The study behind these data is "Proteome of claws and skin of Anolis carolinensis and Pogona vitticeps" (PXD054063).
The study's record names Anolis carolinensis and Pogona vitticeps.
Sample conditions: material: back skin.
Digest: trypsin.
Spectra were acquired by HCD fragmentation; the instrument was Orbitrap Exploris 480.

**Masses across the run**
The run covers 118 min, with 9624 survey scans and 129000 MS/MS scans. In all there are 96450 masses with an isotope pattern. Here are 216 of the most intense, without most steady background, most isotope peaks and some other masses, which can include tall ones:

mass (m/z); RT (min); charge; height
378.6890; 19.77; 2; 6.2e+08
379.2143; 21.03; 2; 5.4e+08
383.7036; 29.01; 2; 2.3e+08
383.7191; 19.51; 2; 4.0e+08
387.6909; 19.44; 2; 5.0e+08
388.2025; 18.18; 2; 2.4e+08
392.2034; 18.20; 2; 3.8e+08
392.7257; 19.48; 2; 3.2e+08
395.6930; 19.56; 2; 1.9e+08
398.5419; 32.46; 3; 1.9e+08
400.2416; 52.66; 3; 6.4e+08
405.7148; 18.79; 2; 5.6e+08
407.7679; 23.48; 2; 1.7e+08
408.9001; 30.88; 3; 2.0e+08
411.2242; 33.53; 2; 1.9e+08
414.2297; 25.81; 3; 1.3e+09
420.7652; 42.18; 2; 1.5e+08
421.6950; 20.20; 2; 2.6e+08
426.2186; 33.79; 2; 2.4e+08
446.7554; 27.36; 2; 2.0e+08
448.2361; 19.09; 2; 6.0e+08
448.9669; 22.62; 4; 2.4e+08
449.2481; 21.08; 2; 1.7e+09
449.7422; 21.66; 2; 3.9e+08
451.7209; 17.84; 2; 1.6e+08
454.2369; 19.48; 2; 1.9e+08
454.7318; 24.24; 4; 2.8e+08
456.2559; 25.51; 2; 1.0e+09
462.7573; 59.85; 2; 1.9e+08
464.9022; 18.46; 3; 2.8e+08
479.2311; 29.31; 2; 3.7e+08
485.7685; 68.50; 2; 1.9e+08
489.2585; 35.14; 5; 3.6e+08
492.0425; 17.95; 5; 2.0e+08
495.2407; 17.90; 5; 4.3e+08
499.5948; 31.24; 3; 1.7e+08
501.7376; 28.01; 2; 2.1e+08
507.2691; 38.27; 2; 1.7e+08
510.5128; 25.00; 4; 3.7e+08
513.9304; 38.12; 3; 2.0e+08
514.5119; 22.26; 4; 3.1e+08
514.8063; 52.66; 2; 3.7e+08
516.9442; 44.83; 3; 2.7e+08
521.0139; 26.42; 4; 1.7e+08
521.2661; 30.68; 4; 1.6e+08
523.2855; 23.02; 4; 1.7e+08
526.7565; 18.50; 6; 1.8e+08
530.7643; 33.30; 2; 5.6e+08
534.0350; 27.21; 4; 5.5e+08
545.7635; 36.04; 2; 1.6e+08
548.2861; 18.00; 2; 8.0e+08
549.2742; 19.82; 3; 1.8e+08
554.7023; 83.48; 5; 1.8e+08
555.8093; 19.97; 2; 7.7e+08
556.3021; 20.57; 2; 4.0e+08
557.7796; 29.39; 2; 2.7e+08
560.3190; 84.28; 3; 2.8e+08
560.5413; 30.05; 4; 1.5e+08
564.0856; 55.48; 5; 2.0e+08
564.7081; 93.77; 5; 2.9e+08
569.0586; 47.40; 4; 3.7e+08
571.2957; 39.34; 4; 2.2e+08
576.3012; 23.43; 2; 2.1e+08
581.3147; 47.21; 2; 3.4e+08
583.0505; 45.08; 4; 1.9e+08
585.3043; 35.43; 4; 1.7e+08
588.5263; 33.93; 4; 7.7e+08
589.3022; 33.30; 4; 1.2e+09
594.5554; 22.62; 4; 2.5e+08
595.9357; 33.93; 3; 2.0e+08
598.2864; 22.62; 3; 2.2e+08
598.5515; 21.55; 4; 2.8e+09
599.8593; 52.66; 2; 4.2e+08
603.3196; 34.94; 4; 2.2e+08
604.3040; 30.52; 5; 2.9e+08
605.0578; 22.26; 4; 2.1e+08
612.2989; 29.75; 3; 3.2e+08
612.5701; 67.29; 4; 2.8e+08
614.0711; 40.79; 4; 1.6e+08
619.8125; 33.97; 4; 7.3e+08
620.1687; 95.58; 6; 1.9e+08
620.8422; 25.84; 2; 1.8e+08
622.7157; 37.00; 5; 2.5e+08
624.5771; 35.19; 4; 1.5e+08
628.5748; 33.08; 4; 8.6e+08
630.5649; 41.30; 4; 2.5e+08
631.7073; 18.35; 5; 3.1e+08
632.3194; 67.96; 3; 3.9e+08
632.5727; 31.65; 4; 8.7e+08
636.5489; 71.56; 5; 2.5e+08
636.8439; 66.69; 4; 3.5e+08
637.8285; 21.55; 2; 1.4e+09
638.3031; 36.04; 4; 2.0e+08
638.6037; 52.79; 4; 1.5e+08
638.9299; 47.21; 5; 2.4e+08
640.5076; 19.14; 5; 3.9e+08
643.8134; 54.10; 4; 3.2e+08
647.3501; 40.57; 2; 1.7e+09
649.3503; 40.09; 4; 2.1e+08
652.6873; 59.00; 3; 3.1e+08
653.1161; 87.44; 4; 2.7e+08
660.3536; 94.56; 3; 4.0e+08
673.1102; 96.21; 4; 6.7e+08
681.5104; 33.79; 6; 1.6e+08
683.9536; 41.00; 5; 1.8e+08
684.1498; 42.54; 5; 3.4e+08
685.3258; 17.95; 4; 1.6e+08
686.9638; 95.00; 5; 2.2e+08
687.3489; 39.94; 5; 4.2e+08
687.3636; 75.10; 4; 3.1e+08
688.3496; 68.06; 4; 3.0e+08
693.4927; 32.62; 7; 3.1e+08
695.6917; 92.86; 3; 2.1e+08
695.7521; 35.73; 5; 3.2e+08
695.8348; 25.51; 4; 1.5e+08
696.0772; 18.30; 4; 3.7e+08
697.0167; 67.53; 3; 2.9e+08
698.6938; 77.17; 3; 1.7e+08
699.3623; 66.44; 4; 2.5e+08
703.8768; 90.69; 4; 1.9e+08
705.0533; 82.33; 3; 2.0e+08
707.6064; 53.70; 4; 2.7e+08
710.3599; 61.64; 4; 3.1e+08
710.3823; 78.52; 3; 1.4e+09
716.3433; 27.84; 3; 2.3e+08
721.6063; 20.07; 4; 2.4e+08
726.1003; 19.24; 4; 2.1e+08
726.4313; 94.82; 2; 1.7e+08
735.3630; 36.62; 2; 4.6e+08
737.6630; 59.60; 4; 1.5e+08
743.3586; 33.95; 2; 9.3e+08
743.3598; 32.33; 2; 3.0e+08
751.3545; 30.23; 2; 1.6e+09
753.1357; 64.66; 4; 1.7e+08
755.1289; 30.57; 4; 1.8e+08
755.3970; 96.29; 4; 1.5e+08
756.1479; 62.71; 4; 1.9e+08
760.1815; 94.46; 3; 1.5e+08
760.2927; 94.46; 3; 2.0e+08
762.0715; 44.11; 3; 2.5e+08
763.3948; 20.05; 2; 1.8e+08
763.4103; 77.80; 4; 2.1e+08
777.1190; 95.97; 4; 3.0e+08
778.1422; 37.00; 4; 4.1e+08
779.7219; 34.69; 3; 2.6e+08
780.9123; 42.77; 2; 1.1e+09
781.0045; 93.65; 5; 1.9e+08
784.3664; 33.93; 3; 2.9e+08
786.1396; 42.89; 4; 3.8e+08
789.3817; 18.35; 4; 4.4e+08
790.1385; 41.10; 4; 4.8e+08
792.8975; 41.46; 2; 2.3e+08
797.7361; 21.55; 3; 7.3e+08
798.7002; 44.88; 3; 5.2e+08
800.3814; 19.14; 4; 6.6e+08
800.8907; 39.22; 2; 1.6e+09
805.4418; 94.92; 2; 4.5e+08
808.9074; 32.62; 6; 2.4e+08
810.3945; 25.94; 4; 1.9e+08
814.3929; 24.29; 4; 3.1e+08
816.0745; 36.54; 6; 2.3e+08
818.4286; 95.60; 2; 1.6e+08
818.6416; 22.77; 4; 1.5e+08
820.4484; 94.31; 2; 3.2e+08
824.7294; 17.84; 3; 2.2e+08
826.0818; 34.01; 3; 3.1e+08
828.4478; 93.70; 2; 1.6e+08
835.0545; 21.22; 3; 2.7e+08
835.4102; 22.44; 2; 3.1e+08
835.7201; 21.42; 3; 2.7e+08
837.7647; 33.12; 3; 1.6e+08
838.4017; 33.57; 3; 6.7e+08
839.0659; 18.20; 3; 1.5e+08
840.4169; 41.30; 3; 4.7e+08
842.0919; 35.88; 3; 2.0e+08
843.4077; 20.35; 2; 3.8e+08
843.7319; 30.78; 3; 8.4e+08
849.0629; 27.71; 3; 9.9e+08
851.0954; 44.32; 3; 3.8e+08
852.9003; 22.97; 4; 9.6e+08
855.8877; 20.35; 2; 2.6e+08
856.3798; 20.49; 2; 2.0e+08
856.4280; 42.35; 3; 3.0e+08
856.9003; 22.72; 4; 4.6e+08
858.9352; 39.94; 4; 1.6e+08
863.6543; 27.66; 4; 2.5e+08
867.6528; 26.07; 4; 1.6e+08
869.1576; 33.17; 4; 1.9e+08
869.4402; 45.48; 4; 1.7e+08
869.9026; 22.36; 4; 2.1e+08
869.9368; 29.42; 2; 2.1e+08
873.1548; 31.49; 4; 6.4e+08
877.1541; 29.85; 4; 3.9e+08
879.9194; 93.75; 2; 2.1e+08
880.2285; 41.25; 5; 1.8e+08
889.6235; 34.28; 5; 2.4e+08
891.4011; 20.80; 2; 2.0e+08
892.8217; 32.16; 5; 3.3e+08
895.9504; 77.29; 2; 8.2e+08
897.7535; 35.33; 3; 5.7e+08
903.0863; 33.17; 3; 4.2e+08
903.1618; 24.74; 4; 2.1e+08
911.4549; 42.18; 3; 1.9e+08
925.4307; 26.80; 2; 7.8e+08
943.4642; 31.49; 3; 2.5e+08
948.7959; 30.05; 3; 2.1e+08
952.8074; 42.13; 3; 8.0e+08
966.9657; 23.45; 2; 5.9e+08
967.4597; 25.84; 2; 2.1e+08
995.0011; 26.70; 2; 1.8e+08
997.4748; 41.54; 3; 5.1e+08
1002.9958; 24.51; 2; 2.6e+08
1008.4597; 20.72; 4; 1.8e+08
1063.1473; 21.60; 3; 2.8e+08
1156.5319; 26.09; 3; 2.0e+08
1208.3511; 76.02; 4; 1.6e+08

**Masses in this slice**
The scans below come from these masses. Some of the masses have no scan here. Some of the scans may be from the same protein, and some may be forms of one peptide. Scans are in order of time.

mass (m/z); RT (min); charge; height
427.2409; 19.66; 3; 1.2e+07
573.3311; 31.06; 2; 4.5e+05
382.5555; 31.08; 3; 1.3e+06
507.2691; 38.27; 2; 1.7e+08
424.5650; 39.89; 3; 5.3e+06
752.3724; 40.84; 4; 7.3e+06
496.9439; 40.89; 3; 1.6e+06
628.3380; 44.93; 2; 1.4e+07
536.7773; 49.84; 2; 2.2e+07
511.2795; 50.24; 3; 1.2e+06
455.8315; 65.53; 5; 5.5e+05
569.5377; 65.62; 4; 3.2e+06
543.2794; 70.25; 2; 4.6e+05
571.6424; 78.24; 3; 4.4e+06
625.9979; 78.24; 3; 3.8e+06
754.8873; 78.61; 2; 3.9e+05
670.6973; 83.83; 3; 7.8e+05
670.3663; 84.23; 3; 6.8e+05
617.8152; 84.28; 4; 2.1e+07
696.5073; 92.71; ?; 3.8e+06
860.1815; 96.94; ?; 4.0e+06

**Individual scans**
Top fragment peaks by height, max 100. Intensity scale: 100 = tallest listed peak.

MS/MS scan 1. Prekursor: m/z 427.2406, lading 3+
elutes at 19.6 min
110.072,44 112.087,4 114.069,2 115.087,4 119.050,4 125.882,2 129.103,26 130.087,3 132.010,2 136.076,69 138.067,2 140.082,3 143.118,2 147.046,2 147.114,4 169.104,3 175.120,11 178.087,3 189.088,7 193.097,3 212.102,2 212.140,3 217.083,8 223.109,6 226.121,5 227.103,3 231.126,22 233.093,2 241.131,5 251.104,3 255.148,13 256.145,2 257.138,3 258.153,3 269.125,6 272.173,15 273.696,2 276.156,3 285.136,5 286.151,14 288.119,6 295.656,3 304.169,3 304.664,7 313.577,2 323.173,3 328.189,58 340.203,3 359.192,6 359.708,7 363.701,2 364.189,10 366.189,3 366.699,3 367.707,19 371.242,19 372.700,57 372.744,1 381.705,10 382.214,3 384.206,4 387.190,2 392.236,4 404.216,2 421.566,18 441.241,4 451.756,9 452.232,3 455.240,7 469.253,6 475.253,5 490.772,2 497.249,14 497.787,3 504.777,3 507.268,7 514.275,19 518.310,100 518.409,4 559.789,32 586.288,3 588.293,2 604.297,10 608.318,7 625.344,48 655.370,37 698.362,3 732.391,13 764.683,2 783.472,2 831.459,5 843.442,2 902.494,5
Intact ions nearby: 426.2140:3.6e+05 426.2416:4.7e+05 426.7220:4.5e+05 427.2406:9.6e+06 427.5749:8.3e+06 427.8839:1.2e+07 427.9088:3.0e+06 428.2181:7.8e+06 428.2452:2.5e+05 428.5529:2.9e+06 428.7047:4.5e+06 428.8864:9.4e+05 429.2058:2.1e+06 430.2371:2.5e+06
Rank 1: REPNKHFVPR [confident, 99%]
Annotation:
110.07  imm. H
112.09  imm. R-NH3
175.12  y1
212.10  internal PN
227.10  internal EP
255.15  y2-NH3
269.13  b2-NH3
272.17  y2
285.14  internal HF
286.15  b2
304.17  b5-H2O++
304.66  b5-NH3++
328.19  y5++
371.24  y3
372.70  b6-H2O++
381.71  b6++
384.21  internal HFV
392.24  y6++
421.57  precursor-NH3+++
455.24  b7++
469.25  a4
497.25  b4
497.79  y8++
504.78  b8++
518.31  y4
608.32  b5-NH3
625.34  b5
655.37  y5
783.47  y6
Apparently also in the isolation window: YSEAVKEAQEK (3+), giving y1 147.11, b2 251.10, y2 276.16, y3 404.22, y4 475.25, y5 604.30, y6 732.39, y7 831.46, y8 902.49

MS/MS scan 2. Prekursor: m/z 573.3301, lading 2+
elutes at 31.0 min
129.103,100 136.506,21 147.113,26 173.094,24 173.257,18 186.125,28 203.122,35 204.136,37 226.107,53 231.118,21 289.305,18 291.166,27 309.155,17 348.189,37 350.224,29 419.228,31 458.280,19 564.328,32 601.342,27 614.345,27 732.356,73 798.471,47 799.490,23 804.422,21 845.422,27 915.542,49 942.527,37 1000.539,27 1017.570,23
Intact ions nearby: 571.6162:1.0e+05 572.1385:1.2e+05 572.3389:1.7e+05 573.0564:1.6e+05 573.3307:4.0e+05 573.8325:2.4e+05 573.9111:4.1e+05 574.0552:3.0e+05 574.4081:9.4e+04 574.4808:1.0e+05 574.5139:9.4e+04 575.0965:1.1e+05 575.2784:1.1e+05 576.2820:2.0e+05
Rank 1: MVIRNIAGSGK [confident, 99%]
Annotation:
129.10  y1-H2O
147.11  y1
186.13  y2-H2O
203.12  a2
204.14  y2
231.12  b2
291.17  y3
348.19  y4
419.23  y5
458.28  y9++
564.33  precursor-H2O++
614.35  b5
798.47  b7
915.54  y9
942.53  b9

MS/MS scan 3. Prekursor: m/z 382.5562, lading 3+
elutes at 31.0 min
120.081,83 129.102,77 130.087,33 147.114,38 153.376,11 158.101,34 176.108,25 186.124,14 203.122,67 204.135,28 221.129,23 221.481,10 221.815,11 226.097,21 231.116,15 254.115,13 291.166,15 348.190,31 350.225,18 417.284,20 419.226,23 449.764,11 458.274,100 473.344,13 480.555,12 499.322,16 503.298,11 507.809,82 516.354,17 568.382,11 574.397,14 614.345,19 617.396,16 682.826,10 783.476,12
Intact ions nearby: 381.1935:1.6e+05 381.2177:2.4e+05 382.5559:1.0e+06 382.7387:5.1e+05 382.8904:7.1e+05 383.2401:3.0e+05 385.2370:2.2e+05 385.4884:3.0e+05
The same neutral mass as scan 2, in a different charge state and at about the same time. Shared peaks include that scan's b2, b5, y1, y2, y3, y4, y5 and y9++.
Rank 1: MVIRNIAGSGK [confident, 99%]
Annotation:
129.10  y1-H2O
130.09  y1-NH3
147.11  y1
186.12  y2-H2O
203.12  a2
204.14  y2
231.12  b2
291.17  y3
348.19  y4
419.23  y5
449.76  y9-NH3++
458.27  y9++
507.81  y10++
614.35  b5

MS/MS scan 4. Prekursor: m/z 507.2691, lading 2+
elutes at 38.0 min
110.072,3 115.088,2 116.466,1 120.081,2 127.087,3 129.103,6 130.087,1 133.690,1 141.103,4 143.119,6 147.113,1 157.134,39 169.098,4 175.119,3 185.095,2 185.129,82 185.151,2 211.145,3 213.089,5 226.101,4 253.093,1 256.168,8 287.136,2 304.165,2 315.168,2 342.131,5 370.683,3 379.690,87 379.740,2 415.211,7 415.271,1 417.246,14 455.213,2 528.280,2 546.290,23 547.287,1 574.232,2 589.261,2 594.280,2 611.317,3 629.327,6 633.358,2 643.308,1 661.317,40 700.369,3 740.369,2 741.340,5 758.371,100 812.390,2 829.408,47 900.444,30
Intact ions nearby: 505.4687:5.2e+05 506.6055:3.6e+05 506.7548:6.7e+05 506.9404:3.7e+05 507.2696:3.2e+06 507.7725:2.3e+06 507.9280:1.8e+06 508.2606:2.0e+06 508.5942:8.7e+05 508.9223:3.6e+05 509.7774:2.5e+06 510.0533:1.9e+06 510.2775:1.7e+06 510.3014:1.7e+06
Rank 1: LAAPDELRE [confident, 99%]
Annotation:
141.10  internal AP-CO
157.13  a2
169.10  internal AP
185.13  b2
213.09  internal PD
256.17  b3
287.14  y2-NH3
304.17  y2
342.13  internal PDE
370.68  y6-H2O++
379.69  y6++
415.21  y7++
417.25  y3
455.21  internal PDEL
528.28  y4-H2O
546.29  y4
611.32  internal PDELR
643.31  y5-H2O
661.32  y5
740.37  y6-H2O
741.34  y6-NH3
758.37  y6
812.39  y7-NH3
829.41  y7
900.44  y8

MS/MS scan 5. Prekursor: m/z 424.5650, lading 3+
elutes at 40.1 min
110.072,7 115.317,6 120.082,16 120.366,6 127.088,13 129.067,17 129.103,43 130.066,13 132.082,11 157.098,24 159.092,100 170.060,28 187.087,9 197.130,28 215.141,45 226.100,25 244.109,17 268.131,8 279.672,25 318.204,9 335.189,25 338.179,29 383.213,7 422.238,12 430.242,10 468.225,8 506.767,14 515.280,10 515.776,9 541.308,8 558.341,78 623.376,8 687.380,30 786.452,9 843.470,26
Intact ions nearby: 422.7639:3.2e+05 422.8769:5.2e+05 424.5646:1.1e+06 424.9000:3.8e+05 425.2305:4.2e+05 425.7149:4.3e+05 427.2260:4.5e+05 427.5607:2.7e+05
Rank 1: EIWGVEPSRAK [confident, 99%]
Annotation:
129.10  y1-H2O
157.10  internal GV
159.09  imm. W
215.14  a2
244.11  internal WG
279.67  y5++
335.19  y6-H2O++
422.24  y8++
468.23  b4-H2O
506.77  y9-NH3++
515.28  y9++
541.31  y5-NH3
558.34  y5
687.38  y6
786.45  y7
843.47  y8

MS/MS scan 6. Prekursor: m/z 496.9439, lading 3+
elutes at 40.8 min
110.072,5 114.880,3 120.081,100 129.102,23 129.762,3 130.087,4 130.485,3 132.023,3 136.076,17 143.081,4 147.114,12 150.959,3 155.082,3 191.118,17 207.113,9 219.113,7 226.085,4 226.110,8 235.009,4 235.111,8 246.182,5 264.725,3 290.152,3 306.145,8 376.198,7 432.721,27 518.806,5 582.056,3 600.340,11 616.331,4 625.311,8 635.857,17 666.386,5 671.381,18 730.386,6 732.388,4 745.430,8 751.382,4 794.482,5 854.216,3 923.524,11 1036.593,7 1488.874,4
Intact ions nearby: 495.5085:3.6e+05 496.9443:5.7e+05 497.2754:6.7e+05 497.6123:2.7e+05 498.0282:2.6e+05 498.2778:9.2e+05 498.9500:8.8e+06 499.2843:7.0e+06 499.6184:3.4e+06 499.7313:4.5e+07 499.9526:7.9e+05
Rank 1: FAAYLEKEYKVK [confident, 99%]
Annotation:
120.08  imm. F
129.10  y1-H2O
130.09  y1-NH3
136.08  imm. Y
143.08  internal AA
147.11  y1
191.12  a2
207.11  internal AY-CO
219.11  b2
235.11  internal AY
246.18  y2
290.15  b3
306.15  internal AAY
518.81  y8++
600.34  y9++
635.86  y10++
666.39  y5
671.38  y11++
794.48  y6
923.52  y7

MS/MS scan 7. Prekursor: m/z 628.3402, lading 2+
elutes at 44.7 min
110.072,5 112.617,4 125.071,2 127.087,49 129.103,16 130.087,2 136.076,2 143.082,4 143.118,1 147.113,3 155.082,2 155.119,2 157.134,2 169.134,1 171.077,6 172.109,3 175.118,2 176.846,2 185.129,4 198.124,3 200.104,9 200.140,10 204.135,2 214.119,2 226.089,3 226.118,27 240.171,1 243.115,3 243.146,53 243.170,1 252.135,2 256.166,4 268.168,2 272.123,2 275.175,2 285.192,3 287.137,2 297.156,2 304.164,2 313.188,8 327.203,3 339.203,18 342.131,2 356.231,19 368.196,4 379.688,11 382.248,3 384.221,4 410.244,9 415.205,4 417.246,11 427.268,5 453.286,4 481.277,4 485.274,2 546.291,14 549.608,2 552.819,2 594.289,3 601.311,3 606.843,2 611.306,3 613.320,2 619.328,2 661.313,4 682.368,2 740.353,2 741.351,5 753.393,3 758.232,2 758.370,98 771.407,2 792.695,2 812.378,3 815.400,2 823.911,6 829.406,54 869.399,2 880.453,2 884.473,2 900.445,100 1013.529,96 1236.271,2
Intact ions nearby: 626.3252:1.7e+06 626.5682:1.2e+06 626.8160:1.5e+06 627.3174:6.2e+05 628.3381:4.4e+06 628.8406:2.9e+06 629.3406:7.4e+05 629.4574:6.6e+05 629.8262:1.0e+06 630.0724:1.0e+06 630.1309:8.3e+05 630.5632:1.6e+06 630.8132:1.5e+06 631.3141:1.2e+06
Against scan 4, the neutral mass is about 242.14 Da heavier. Shared peaks include that scan's y3, y4, y5, y6, y6++, y7, y7++ and y8. Moved by the same mass: scan 4's b2 to 427.27 (b4 here).
Rank 1: AK(+43.01)LAAPDELRE [probable, 85%]
Annotation:
143.08  internal AA
157.13  internal LA-CO
185.13  internal LA
226.12  b2-NH3
243.15  b2
256.17  internal LAA
285.19  internal K(+43.01)L
287.14  y2-NH3
304.16  y2
339.20  b3-NH3
342.13  internal PDE
356.23  b3
379.69  y6++
410.24  b4-NH3
415.21  y7++
417.25  y3
427.27  b4
481.28  b5-NH3
546.29  y4
619.33  precursor-H2O++
661.31  y5
740.35  y6-H2O
741.35  y6-NH3
758.37  y6
812.38  y7-NH3
829.41  y7
900.45  y8
1013.53  y9

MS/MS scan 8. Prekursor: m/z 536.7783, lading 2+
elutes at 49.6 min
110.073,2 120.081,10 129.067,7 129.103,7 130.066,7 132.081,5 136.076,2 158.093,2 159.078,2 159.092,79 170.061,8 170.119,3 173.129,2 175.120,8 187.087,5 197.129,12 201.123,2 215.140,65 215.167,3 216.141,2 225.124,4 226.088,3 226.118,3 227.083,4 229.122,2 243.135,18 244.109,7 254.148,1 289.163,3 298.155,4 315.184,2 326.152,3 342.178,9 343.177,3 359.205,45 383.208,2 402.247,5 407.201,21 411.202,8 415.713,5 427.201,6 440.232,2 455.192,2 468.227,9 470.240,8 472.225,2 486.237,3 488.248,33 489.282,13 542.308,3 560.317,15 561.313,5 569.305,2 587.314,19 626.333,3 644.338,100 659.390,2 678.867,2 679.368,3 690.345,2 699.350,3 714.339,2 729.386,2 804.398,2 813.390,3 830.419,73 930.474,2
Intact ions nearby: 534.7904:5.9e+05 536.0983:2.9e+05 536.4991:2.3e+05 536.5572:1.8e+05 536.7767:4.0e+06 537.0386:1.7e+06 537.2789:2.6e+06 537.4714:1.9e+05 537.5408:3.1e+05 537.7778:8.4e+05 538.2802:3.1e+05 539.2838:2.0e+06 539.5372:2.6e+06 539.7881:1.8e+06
Against scan 5, the neutral mass is about 199.13 Da lighter. Moved by the same mass, divided by the ion's charge: that scan's y5 to 359.21 (y3 here), y6 to 488.25 (y4 here), y7 to 587.31 (y5 here), y8 to 644.34 (y6 here), y9++ to 415.71 (y7++ here).
Rank 1: EIWGVEPSR [confident, 99%]
Annotation:
158.09  y1-NH3
159.09  imm. W
175.12  y1
215.14  a2
225.12  b2-H2O
243.14  b2
244.11  internal WG
342.18  y3-NH3
343.18  internal WGV
359.21  y3
407.20  y7-NH3++
411.20  b3-H2O
415.71  y7++
468.23  b4-H2O
470.24  y4-H2O
486.24  b4
488.25  y4
569.31  y5-H2O
587.31  y5
626.33  y6-H2O
644.34  y6
813.39  y7-NH3
830.42  y7

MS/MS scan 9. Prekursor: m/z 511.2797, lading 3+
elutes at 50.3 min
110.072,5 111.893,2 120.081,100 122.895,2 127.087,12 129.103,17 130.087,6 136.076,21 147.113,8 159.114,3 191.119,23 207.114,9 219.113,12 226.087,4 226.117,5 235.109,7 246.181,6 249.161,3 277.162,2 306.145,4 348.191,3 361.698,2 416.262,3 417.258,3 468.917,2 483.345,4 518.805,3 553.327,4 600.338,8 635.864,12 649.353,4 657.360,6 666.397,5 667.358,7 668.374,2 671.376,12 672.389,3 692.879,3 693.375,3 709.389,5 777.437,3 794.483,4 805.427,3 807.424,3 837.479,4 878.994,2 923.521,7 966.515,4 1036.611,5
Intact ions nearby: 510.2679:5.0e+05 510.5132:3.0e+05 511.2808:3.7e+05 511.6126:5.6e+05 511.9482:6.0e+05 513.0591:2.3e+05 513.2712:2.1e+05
Rank 1: unidentified

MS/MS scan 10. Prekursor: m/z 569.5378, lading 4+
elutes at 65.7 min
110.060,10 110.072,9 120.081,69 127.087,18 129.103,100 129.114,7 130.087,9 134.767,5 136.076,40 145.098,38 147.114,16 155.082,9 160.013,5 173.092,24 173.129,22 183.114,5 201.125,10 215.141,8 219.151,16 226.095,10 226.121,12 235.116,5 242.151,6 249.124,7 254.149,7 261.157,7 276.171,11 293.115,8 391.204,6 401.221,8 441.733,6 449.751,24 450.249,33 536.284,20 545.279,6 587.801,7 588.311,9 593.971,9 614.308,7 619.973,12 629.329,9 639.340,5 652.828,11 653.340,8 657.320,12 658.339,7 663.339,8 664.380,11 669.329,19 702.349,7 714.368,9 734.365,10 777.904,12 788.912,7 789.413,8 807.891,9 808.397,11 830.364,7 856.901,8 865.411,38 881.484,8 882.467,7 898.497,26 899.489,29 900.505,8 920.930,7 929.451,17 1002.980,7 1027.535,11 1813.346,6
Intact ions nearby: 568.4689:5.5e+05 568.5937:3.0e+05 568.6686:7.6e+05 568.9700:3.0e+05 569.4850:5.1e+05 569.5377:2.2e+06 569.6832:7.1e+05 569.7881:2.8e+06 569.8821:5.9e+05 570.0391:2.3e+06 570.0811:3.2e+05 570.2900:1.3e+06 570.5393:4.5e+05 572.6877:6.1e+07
Rank 1: ATVFKDFYEFEPHKFQNK [confident, 99%]
Annotation:
110.07  imm. H
120.08  imm. F
129.10  y1-H2O
130.09  y1-NH3
136.08  imm. Y
145.10  a2
147.11  y1
155.08  b2-H2O
173.09  b2
254.15  b3-H2O
261.16  y2
401.22  y6++
449.75  y7++
536.28  y4
587.80  y9++
664.38  y5
898.50  y7
1027.54  y8

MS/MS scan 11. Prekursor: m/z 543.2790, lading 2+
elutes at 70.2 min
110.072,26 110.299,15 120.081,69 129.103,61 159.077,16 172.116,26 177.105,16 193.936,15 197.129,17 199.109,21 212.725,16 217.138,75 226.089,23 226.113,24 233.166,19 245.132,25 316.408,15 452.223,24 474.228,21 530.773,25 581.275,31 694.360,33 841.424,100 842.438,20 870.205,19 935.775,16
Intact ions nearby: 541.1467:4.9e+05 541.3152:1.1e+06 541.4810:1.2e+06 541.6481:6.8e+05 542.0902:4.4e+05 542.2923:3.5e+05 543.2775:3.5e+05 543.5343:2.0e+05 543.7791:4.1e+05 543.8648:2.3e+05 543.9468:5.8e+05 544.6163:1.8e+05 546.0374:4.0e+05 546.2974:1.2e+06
Rank 1: MIFLENYR [confident, 98%]
Annotation:
120.08  imm. F
217.14  a2
245.13  b2
452.22  y3
581.28  y4
694.36  y5
841.42  y6

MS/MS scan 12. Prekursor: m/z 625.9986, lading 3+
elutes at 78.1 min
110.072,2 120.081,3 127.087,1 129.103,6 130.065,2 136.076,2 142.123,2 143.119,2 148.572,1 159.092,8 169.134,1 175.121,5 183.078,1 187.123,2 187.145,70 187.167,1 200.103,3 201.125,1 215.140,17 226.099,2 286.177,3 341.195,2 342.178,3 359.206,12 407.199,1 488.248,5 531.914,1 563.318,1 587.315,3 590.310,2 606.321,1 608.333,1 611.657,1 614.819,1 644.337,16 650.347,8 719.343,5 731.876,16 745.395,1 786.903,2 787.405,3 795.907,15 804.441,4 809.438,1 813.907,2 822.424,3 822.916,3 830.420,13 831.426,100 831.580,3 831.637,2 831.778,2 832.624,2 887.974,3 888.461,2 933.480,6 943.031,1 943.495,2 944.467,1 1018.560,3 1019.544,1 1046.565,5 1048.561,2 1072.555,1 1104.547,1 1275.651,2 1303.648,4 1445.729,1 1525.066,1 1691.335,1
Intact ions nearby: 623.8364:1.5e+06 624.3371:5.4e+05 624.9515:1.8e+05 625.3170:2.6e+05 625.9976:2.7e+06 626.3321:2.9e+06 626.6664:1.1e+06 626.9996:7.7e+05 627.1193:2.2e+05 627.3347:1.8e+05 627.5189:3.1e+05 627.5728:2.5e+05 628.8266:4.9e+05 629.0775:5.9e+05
Relative to scan 8, the neutral mass is about 803.43 Da heavier. Recurring here: scan 8's y1, y3, y4, y5, y6 and y7. Shifted by that mass: scan 8's b2 to 1046.57 (b9 here).
Rank 1: TIAQYAREIWGVEPSR [confident, 99%]
Annotation:
136.08  imm. Y
159.09  imm. W
175.12  y1
187.15  a2
200.10  internal AQ
215.14  b2
286.18  b3
341.20  y3-H2O
342.18  y3-NH3
359.21  y3
407.20  y7-NH3++
488.25  y4
587.32  y5
606.32  y10-NH3++
644.34  y6
650.35  y11++
731.88  y12++
786.90  y13-H2O++
787.41  b7-NH3
795.91  y13++
804.44  b7
822.42  y14-H2O++
822.92  y14-NH3++
830.42  y7
831.43  y14++
887.97  y15++
933.48  b8
943.50  y8
1046.57  b9
1072.56  y9
1445.73  y12-NH3

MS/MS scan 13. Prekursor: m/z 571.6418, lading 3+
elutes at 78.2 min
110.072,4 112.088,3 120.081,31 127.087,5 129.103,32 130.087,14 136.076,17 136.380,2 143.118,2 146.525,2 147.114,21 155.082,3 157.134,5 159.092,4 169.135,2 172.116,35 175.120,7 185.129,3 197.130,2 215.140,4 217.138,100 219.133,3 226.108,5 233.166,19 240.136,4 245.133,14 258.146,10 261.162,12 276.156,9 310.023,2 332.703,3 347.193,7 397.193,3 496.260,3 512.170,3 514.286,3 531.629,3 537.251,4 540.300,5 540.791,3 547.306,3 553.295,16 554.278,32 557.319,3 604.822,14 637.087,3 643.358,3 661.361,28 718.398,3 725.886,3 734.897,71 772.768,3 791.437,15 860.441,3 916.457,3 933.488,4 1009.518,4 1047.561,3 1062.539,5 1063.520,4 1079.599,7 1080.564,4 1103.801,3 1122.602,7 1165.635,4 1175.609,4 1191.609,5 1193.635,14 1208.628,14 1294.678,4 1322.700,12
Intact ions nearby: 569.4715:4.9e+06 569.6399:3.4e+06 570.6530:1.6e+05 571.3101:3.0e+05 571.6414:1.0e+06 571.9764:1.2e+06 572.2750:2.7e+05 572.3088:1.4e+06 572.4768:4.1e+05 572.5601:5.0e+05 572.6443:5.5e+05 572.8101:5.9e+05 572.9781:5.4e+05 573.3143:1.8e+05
Against scan 11, this peptide measures about 627.36 Da heavier. The peaks in common include that scan's b2. Moved by the same mass: scan 11's y3 to 1079.60 (y9 here), y4 to 1208.63 (y10 here).
Rank 1: MIFLENYRVSLAEK [confident, 99%]
Annotation:
112.09  imm. R-NH3
120.08  imm. F
129.10  y1-H2O
130.09  y1-NH3
136.08  imm. Y
147.11  y1
157.13  internal LA-CO
185.13  internal LA
217.14  a2
233.17  internal IF-CO
245.13  b2
258.15  y2-H2O
261.16  internal IF
276.16  y2
347.19  y3
540.30  y9++
547.31  y5
604.82  y10++
661.36  y11++
725.89  y12-H2O++
734.90  y12++
791.44  y13++
1079.60  y9
1191.61  y10-NH3
1208.63  y10

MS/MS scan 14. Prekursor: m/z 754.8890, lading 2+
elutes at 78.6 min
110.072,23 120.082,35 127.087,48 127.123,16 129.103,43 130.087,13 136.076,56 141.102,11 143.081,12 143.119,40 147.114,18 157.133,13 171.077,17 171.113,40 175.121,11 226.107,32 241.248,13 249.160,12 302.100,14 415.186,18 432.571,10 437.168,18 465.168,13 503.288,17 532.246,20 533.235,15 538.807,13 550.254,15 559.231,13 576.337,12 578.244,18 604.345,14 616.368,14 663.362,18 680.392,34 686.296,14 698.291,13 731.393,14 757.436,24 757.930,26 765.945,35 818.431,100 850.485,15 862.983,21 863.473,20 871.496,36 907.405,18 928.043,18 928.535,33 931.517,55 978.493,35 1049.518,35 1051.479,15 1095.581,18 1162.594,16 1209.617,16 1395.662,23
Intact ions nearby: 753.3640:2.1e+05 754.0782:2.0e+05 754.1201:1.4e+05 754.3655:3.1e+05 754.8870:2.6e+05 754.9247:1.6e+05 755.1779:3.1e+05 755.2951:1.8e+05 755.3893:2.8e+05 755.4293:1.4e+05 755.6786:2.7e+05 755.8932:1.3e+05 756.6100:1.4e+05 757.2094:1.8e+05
Rank 1: IGEDYISDLDQLK [probable, 90%]
Annotation:
129.10  y1-H2O
130.09  y1-NH3
136.08  imm. Y
143.12  a2
147.11  y1
171.11  b2
302.10  internal GED
415.19  b4
465.17  internal GEDY
503.29  y4
550.25  a5
578.24  b5
616.37  y5
731.39  y6
818.43  y7
931.52  y8
1209.62  y10
1395.66  y12

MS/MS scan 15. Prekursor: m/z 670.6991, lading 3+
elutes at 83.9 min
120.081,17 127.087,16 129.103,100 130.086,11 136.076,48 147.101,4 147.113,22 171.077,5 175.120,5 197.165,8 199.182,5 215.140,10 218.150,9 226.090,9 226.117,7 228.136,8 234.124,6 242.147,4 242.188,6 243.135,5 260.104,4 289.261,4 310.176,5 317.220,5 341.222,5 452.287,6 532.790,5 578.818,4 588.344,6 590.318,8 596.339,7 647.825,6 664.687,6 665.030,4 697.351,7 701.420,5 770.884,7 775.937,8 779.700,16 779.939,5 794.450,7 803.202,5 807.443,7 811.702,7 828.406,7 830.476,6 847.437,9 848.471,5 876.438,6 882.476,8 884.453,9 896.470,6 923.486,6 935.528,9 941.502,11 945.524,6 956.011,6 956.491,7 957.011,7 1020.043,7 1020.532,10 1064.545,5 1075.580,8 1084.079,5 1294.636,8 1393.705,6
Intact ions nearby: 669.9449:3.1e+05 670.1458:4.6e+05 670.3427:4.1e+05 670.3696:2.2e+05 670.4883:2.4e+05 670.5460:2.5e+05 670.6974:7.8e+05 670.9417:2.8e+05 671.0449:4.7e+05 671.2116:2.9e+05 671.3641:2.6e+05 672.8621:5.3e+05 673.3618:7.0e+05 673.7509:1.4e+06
Rank 1: KLLNFVDDESFIRDVAK at M+1 [confident, 99%]
Annotation:
120.08  imm. F
129.10  y1-H2O
130.09  y1-NH3
147.11  y1
218.15  y2
242.19  b2
317.22  y3
452.29  b4-NH3
532.79  y9++
588.34  y5
647.83  y11++
664.69  precursor-NH3+++
697.35  y12++
701.42  y6
770.88  y13++
830.48  b7
884.45  y15++
896.47  b15++
923.49  b16-NH3++
935.53  y8
1294.64  y11
1393.71  y12

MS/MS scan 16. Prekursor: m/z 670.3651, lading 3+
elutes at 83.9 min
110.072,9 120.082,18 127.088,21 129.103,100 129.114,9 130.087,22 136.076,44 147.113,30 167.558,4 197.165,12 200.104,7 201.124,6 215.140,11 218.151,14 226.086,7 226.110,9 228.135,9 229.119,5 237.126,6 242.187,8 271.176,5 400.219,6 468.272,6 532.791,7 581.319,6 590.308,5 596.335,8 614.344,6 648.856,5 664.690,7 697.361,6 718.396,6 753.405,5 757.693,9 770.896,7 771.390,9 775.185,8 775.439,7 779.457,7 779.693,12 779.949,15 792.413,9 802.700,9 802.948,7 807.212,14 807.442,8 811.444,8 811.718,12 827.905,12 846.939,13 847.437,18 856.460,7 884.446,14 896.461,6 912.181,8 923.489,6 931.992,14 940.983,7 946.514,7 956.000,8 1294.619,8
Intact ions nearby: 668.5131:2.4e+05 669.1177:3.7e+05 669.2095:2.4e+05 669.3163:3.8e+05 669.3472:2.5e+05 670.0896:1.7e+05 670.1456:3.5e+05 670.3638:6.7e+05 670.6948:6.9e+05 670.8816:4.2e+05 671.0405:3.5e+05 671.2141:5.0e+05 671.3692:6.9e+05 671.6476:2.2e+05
Rank 1: KLLNFVDDESFIRDVAK [confident, 99%]
Annotation:
120.08  imm. F
129.10  y1-H2O
129.11  imm. R
130.09  y1-NH3
147.11  y1
201.12  y2-NH3
218.15  y2
242.19  b2
468.27  y8++
532.79  y9++
590.31  y10++
664.69  precursor-NH3+++
697.36  y12++
770.90  y13++
827.91  y14++
846.94  b14++
847.44  b14++ iso1
884.45  y15++
896.46  b15++
923.49  b16-NH3++
931.99  b16++
940.98  y16++
1294.62  y11

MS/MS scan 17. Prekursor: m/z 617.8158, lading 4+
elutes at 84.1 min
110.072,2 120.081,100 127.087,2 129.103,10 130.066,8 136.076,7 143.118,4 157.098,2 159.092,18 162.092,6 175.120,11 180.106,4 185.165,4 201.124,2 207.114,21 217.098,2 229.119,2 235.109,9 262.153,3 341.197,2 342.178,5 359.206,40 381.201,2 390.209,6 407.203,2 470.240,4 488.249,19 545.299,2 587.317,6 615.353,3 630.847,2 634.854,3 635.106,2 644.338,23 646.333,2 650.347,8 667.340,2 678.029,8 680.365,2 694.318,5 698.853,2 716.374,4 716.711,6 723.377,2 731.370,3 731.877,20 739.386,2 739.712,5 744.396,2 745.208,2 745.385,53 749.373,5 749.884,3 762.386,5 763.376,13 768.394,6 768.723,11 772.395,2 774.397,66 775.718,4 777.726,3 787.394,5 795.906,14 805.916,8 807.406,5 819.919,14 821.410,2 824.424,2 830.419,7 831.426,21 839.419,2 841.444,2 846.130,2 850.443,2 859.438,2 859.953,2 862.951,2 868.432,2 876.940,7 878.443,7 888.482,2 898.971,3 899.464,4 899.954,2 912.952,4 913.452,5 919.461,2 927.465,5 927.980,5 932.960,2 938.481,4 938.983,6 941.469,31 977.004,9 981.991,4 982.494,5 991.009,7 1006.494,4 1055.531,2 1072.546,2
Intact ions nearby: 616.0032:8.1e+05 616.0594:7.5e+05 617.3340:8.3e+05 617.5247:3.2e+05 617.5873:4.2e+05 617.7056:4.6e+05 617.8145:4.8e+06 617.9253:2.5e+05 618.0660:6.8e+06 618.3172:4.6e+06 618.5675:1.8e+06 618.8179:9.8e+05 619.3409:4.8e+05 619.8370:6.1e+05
Against scan 12, this peptide measures about 592.26 Da heavier. The peaks in common include that scan's y5, y6, y7, y9, y11++, y12++, y13++ and y14++. Moved by the same mass: scan 12's b2 to 807.41 (b7 here), b3 to 878.44 (b8 here).
Rank 1: FSSDRTIAQYAREIWGVEPSR [confident, 99%]
Annotation:
120.08  imm. F
129.10  internal GV-CO
136.08  imm. Y
157.10  internal GV
159.09  imm. W
175.12  y1
180.11  y3++
201.12  internal VE-CO
207.11  a2
217.10  b2-H2O
229.12  internal VE
235.11  b2
262.15  y2
341.20  y3-H2O
342.18  y3-NH3
359.21  y3
407.20  y7-NH3++
470.24  y4-H2O
488.25  y4
587.32  y5
644.34  y6
650.35  y11++
678.03  y17+++
694.32  b6
698.85  b12++
716.37  y18+++
716.71  y18+++ iso1
731.88  y12++
745.39  y19+++
763.38  b13++
774.40  y20+++
787.39  y13-NH3++
795.91  y13++
807.41  b7
819.92  b14++
830.42  y7
831.43  y14++
850.44  a8
878.44  b8
912.95  b15++
913.45  b15++ iso1
932.96  b16-NH3++
941.47  b16++
981.99  b17-H2O++
982.49  b17-NH3++
991.01  b17++
1006.49  b9
1055.53  b18++
1072.55  y9

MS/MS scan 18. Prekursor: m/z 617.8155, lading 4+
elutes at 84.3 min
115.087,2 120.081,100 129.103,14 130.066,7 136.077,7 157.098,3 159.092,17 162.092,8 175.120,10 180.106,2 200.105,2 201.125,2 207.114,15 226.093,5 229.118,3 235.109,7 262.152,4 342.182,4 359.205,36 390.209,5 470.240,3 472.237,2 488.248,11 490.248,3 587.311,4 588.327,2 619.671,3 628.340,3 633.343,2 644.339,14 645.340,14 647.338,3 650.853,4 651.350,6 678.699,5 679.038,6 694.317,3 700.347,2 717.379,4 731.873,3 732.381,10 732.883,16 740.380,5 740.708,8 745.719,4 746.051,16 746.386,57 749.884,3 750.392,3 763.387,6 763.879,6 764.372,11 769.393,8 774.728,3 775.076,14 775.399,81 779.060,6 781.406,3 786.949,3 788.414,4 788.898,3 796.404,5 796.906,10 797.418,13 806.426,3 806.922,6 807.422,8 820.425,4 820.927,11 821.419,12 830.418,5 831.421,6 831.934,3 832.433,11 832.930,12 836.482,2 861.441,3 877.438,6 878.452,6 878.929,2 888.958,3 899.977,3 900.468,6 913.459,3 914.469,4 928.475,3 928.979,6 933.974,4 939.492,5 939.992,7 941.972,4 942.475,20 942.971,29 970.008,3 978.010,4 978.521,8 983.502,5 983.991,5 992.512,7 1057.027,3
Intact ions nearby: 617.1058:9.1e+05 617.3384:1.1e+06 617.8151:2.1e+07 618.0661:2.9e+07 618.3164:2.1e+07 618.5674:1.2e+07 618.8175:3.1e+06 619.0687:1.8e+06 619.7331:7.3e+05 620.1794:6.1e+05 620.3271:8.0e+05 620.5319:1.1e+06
Same precursor as scan 17 and at about the same time. The peaks in common include scan 17's y3, y3++, y4, y5, y6, y7, y12++ and y14++.
Rank 1: FSSDRTIAQYAREIWGVEPSR [confident, 99%]
Annotation:
120.08  imm. F
136.08  imm. Y
159.09  imm. W
175.12  y1
180.11  y3++
207.11  a2
235.11  b2
262.15  y2
342.18  y3-NH3
359.21  y3
470.24  y4-H2O
488.25  y4
587.31  y5
644.34  y6
694.32  b6
731.87  y12++
830.42  y7
831.42  y14++

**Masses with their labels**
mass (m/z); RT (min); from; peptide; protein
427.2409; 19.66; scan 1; REPNKHFVPR; PYGM
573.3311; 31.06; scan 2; MVIRNIAGSGK; PYGM
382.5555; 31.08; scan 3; MVIRNIAGSGK; PYGM
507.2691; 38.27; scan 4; LAAPDELRE; PYGM
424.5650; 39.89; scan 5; EIWGVEPSRAK; PYGM
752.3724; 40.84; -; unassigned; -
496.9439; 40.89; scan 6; FAAYLEKEYKVK; PYGM
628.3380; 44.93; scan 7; AK(+43.01)LAAPDELRE; PYGM
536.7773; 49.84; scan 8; EIWGVEPSR; PYGM
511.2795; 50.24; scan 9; unassigned; -
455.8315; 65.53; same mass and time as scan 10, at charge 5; ATVFKDFYEFEPHKFQNK; PYGM
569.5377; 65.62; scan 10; ATVFKDFYEFEPHKFQNK; PYGM
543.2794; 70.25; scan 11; MIFLENYR; PYGM
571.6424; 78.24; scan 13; MIFLENYRVSLAEK; PYGM
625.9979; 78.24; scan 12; TIAQYAREIWGVEPSR; PYGM
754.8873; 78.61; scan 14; IGEDYISDLDQLK; PYGM
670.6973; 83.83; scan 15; KLLNFVDDESFIRDVAK at M+1; PYGM
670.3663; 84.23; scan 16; KLLNFVDDESFIRDVAK; PYGM
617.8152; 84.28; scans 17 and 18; FSSDRTIAQYAREIWGVEPSR; PYGM
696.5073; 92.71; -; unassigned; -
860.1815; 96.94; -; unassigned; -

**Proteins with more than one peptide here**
- Scans 1, 2, 3, 4, 5, 6, 7, 8, 10, 11, 12, 13, 14, 15, 16, 17 and 18: 14 peptides of Alpha-1,4 glucan phosphorylase (PYGM, A0A6J0UG01). These scans cover residues 466-483, 508-537, 546-557, 593-602, 643-656 and 801-843 of its 843 residues.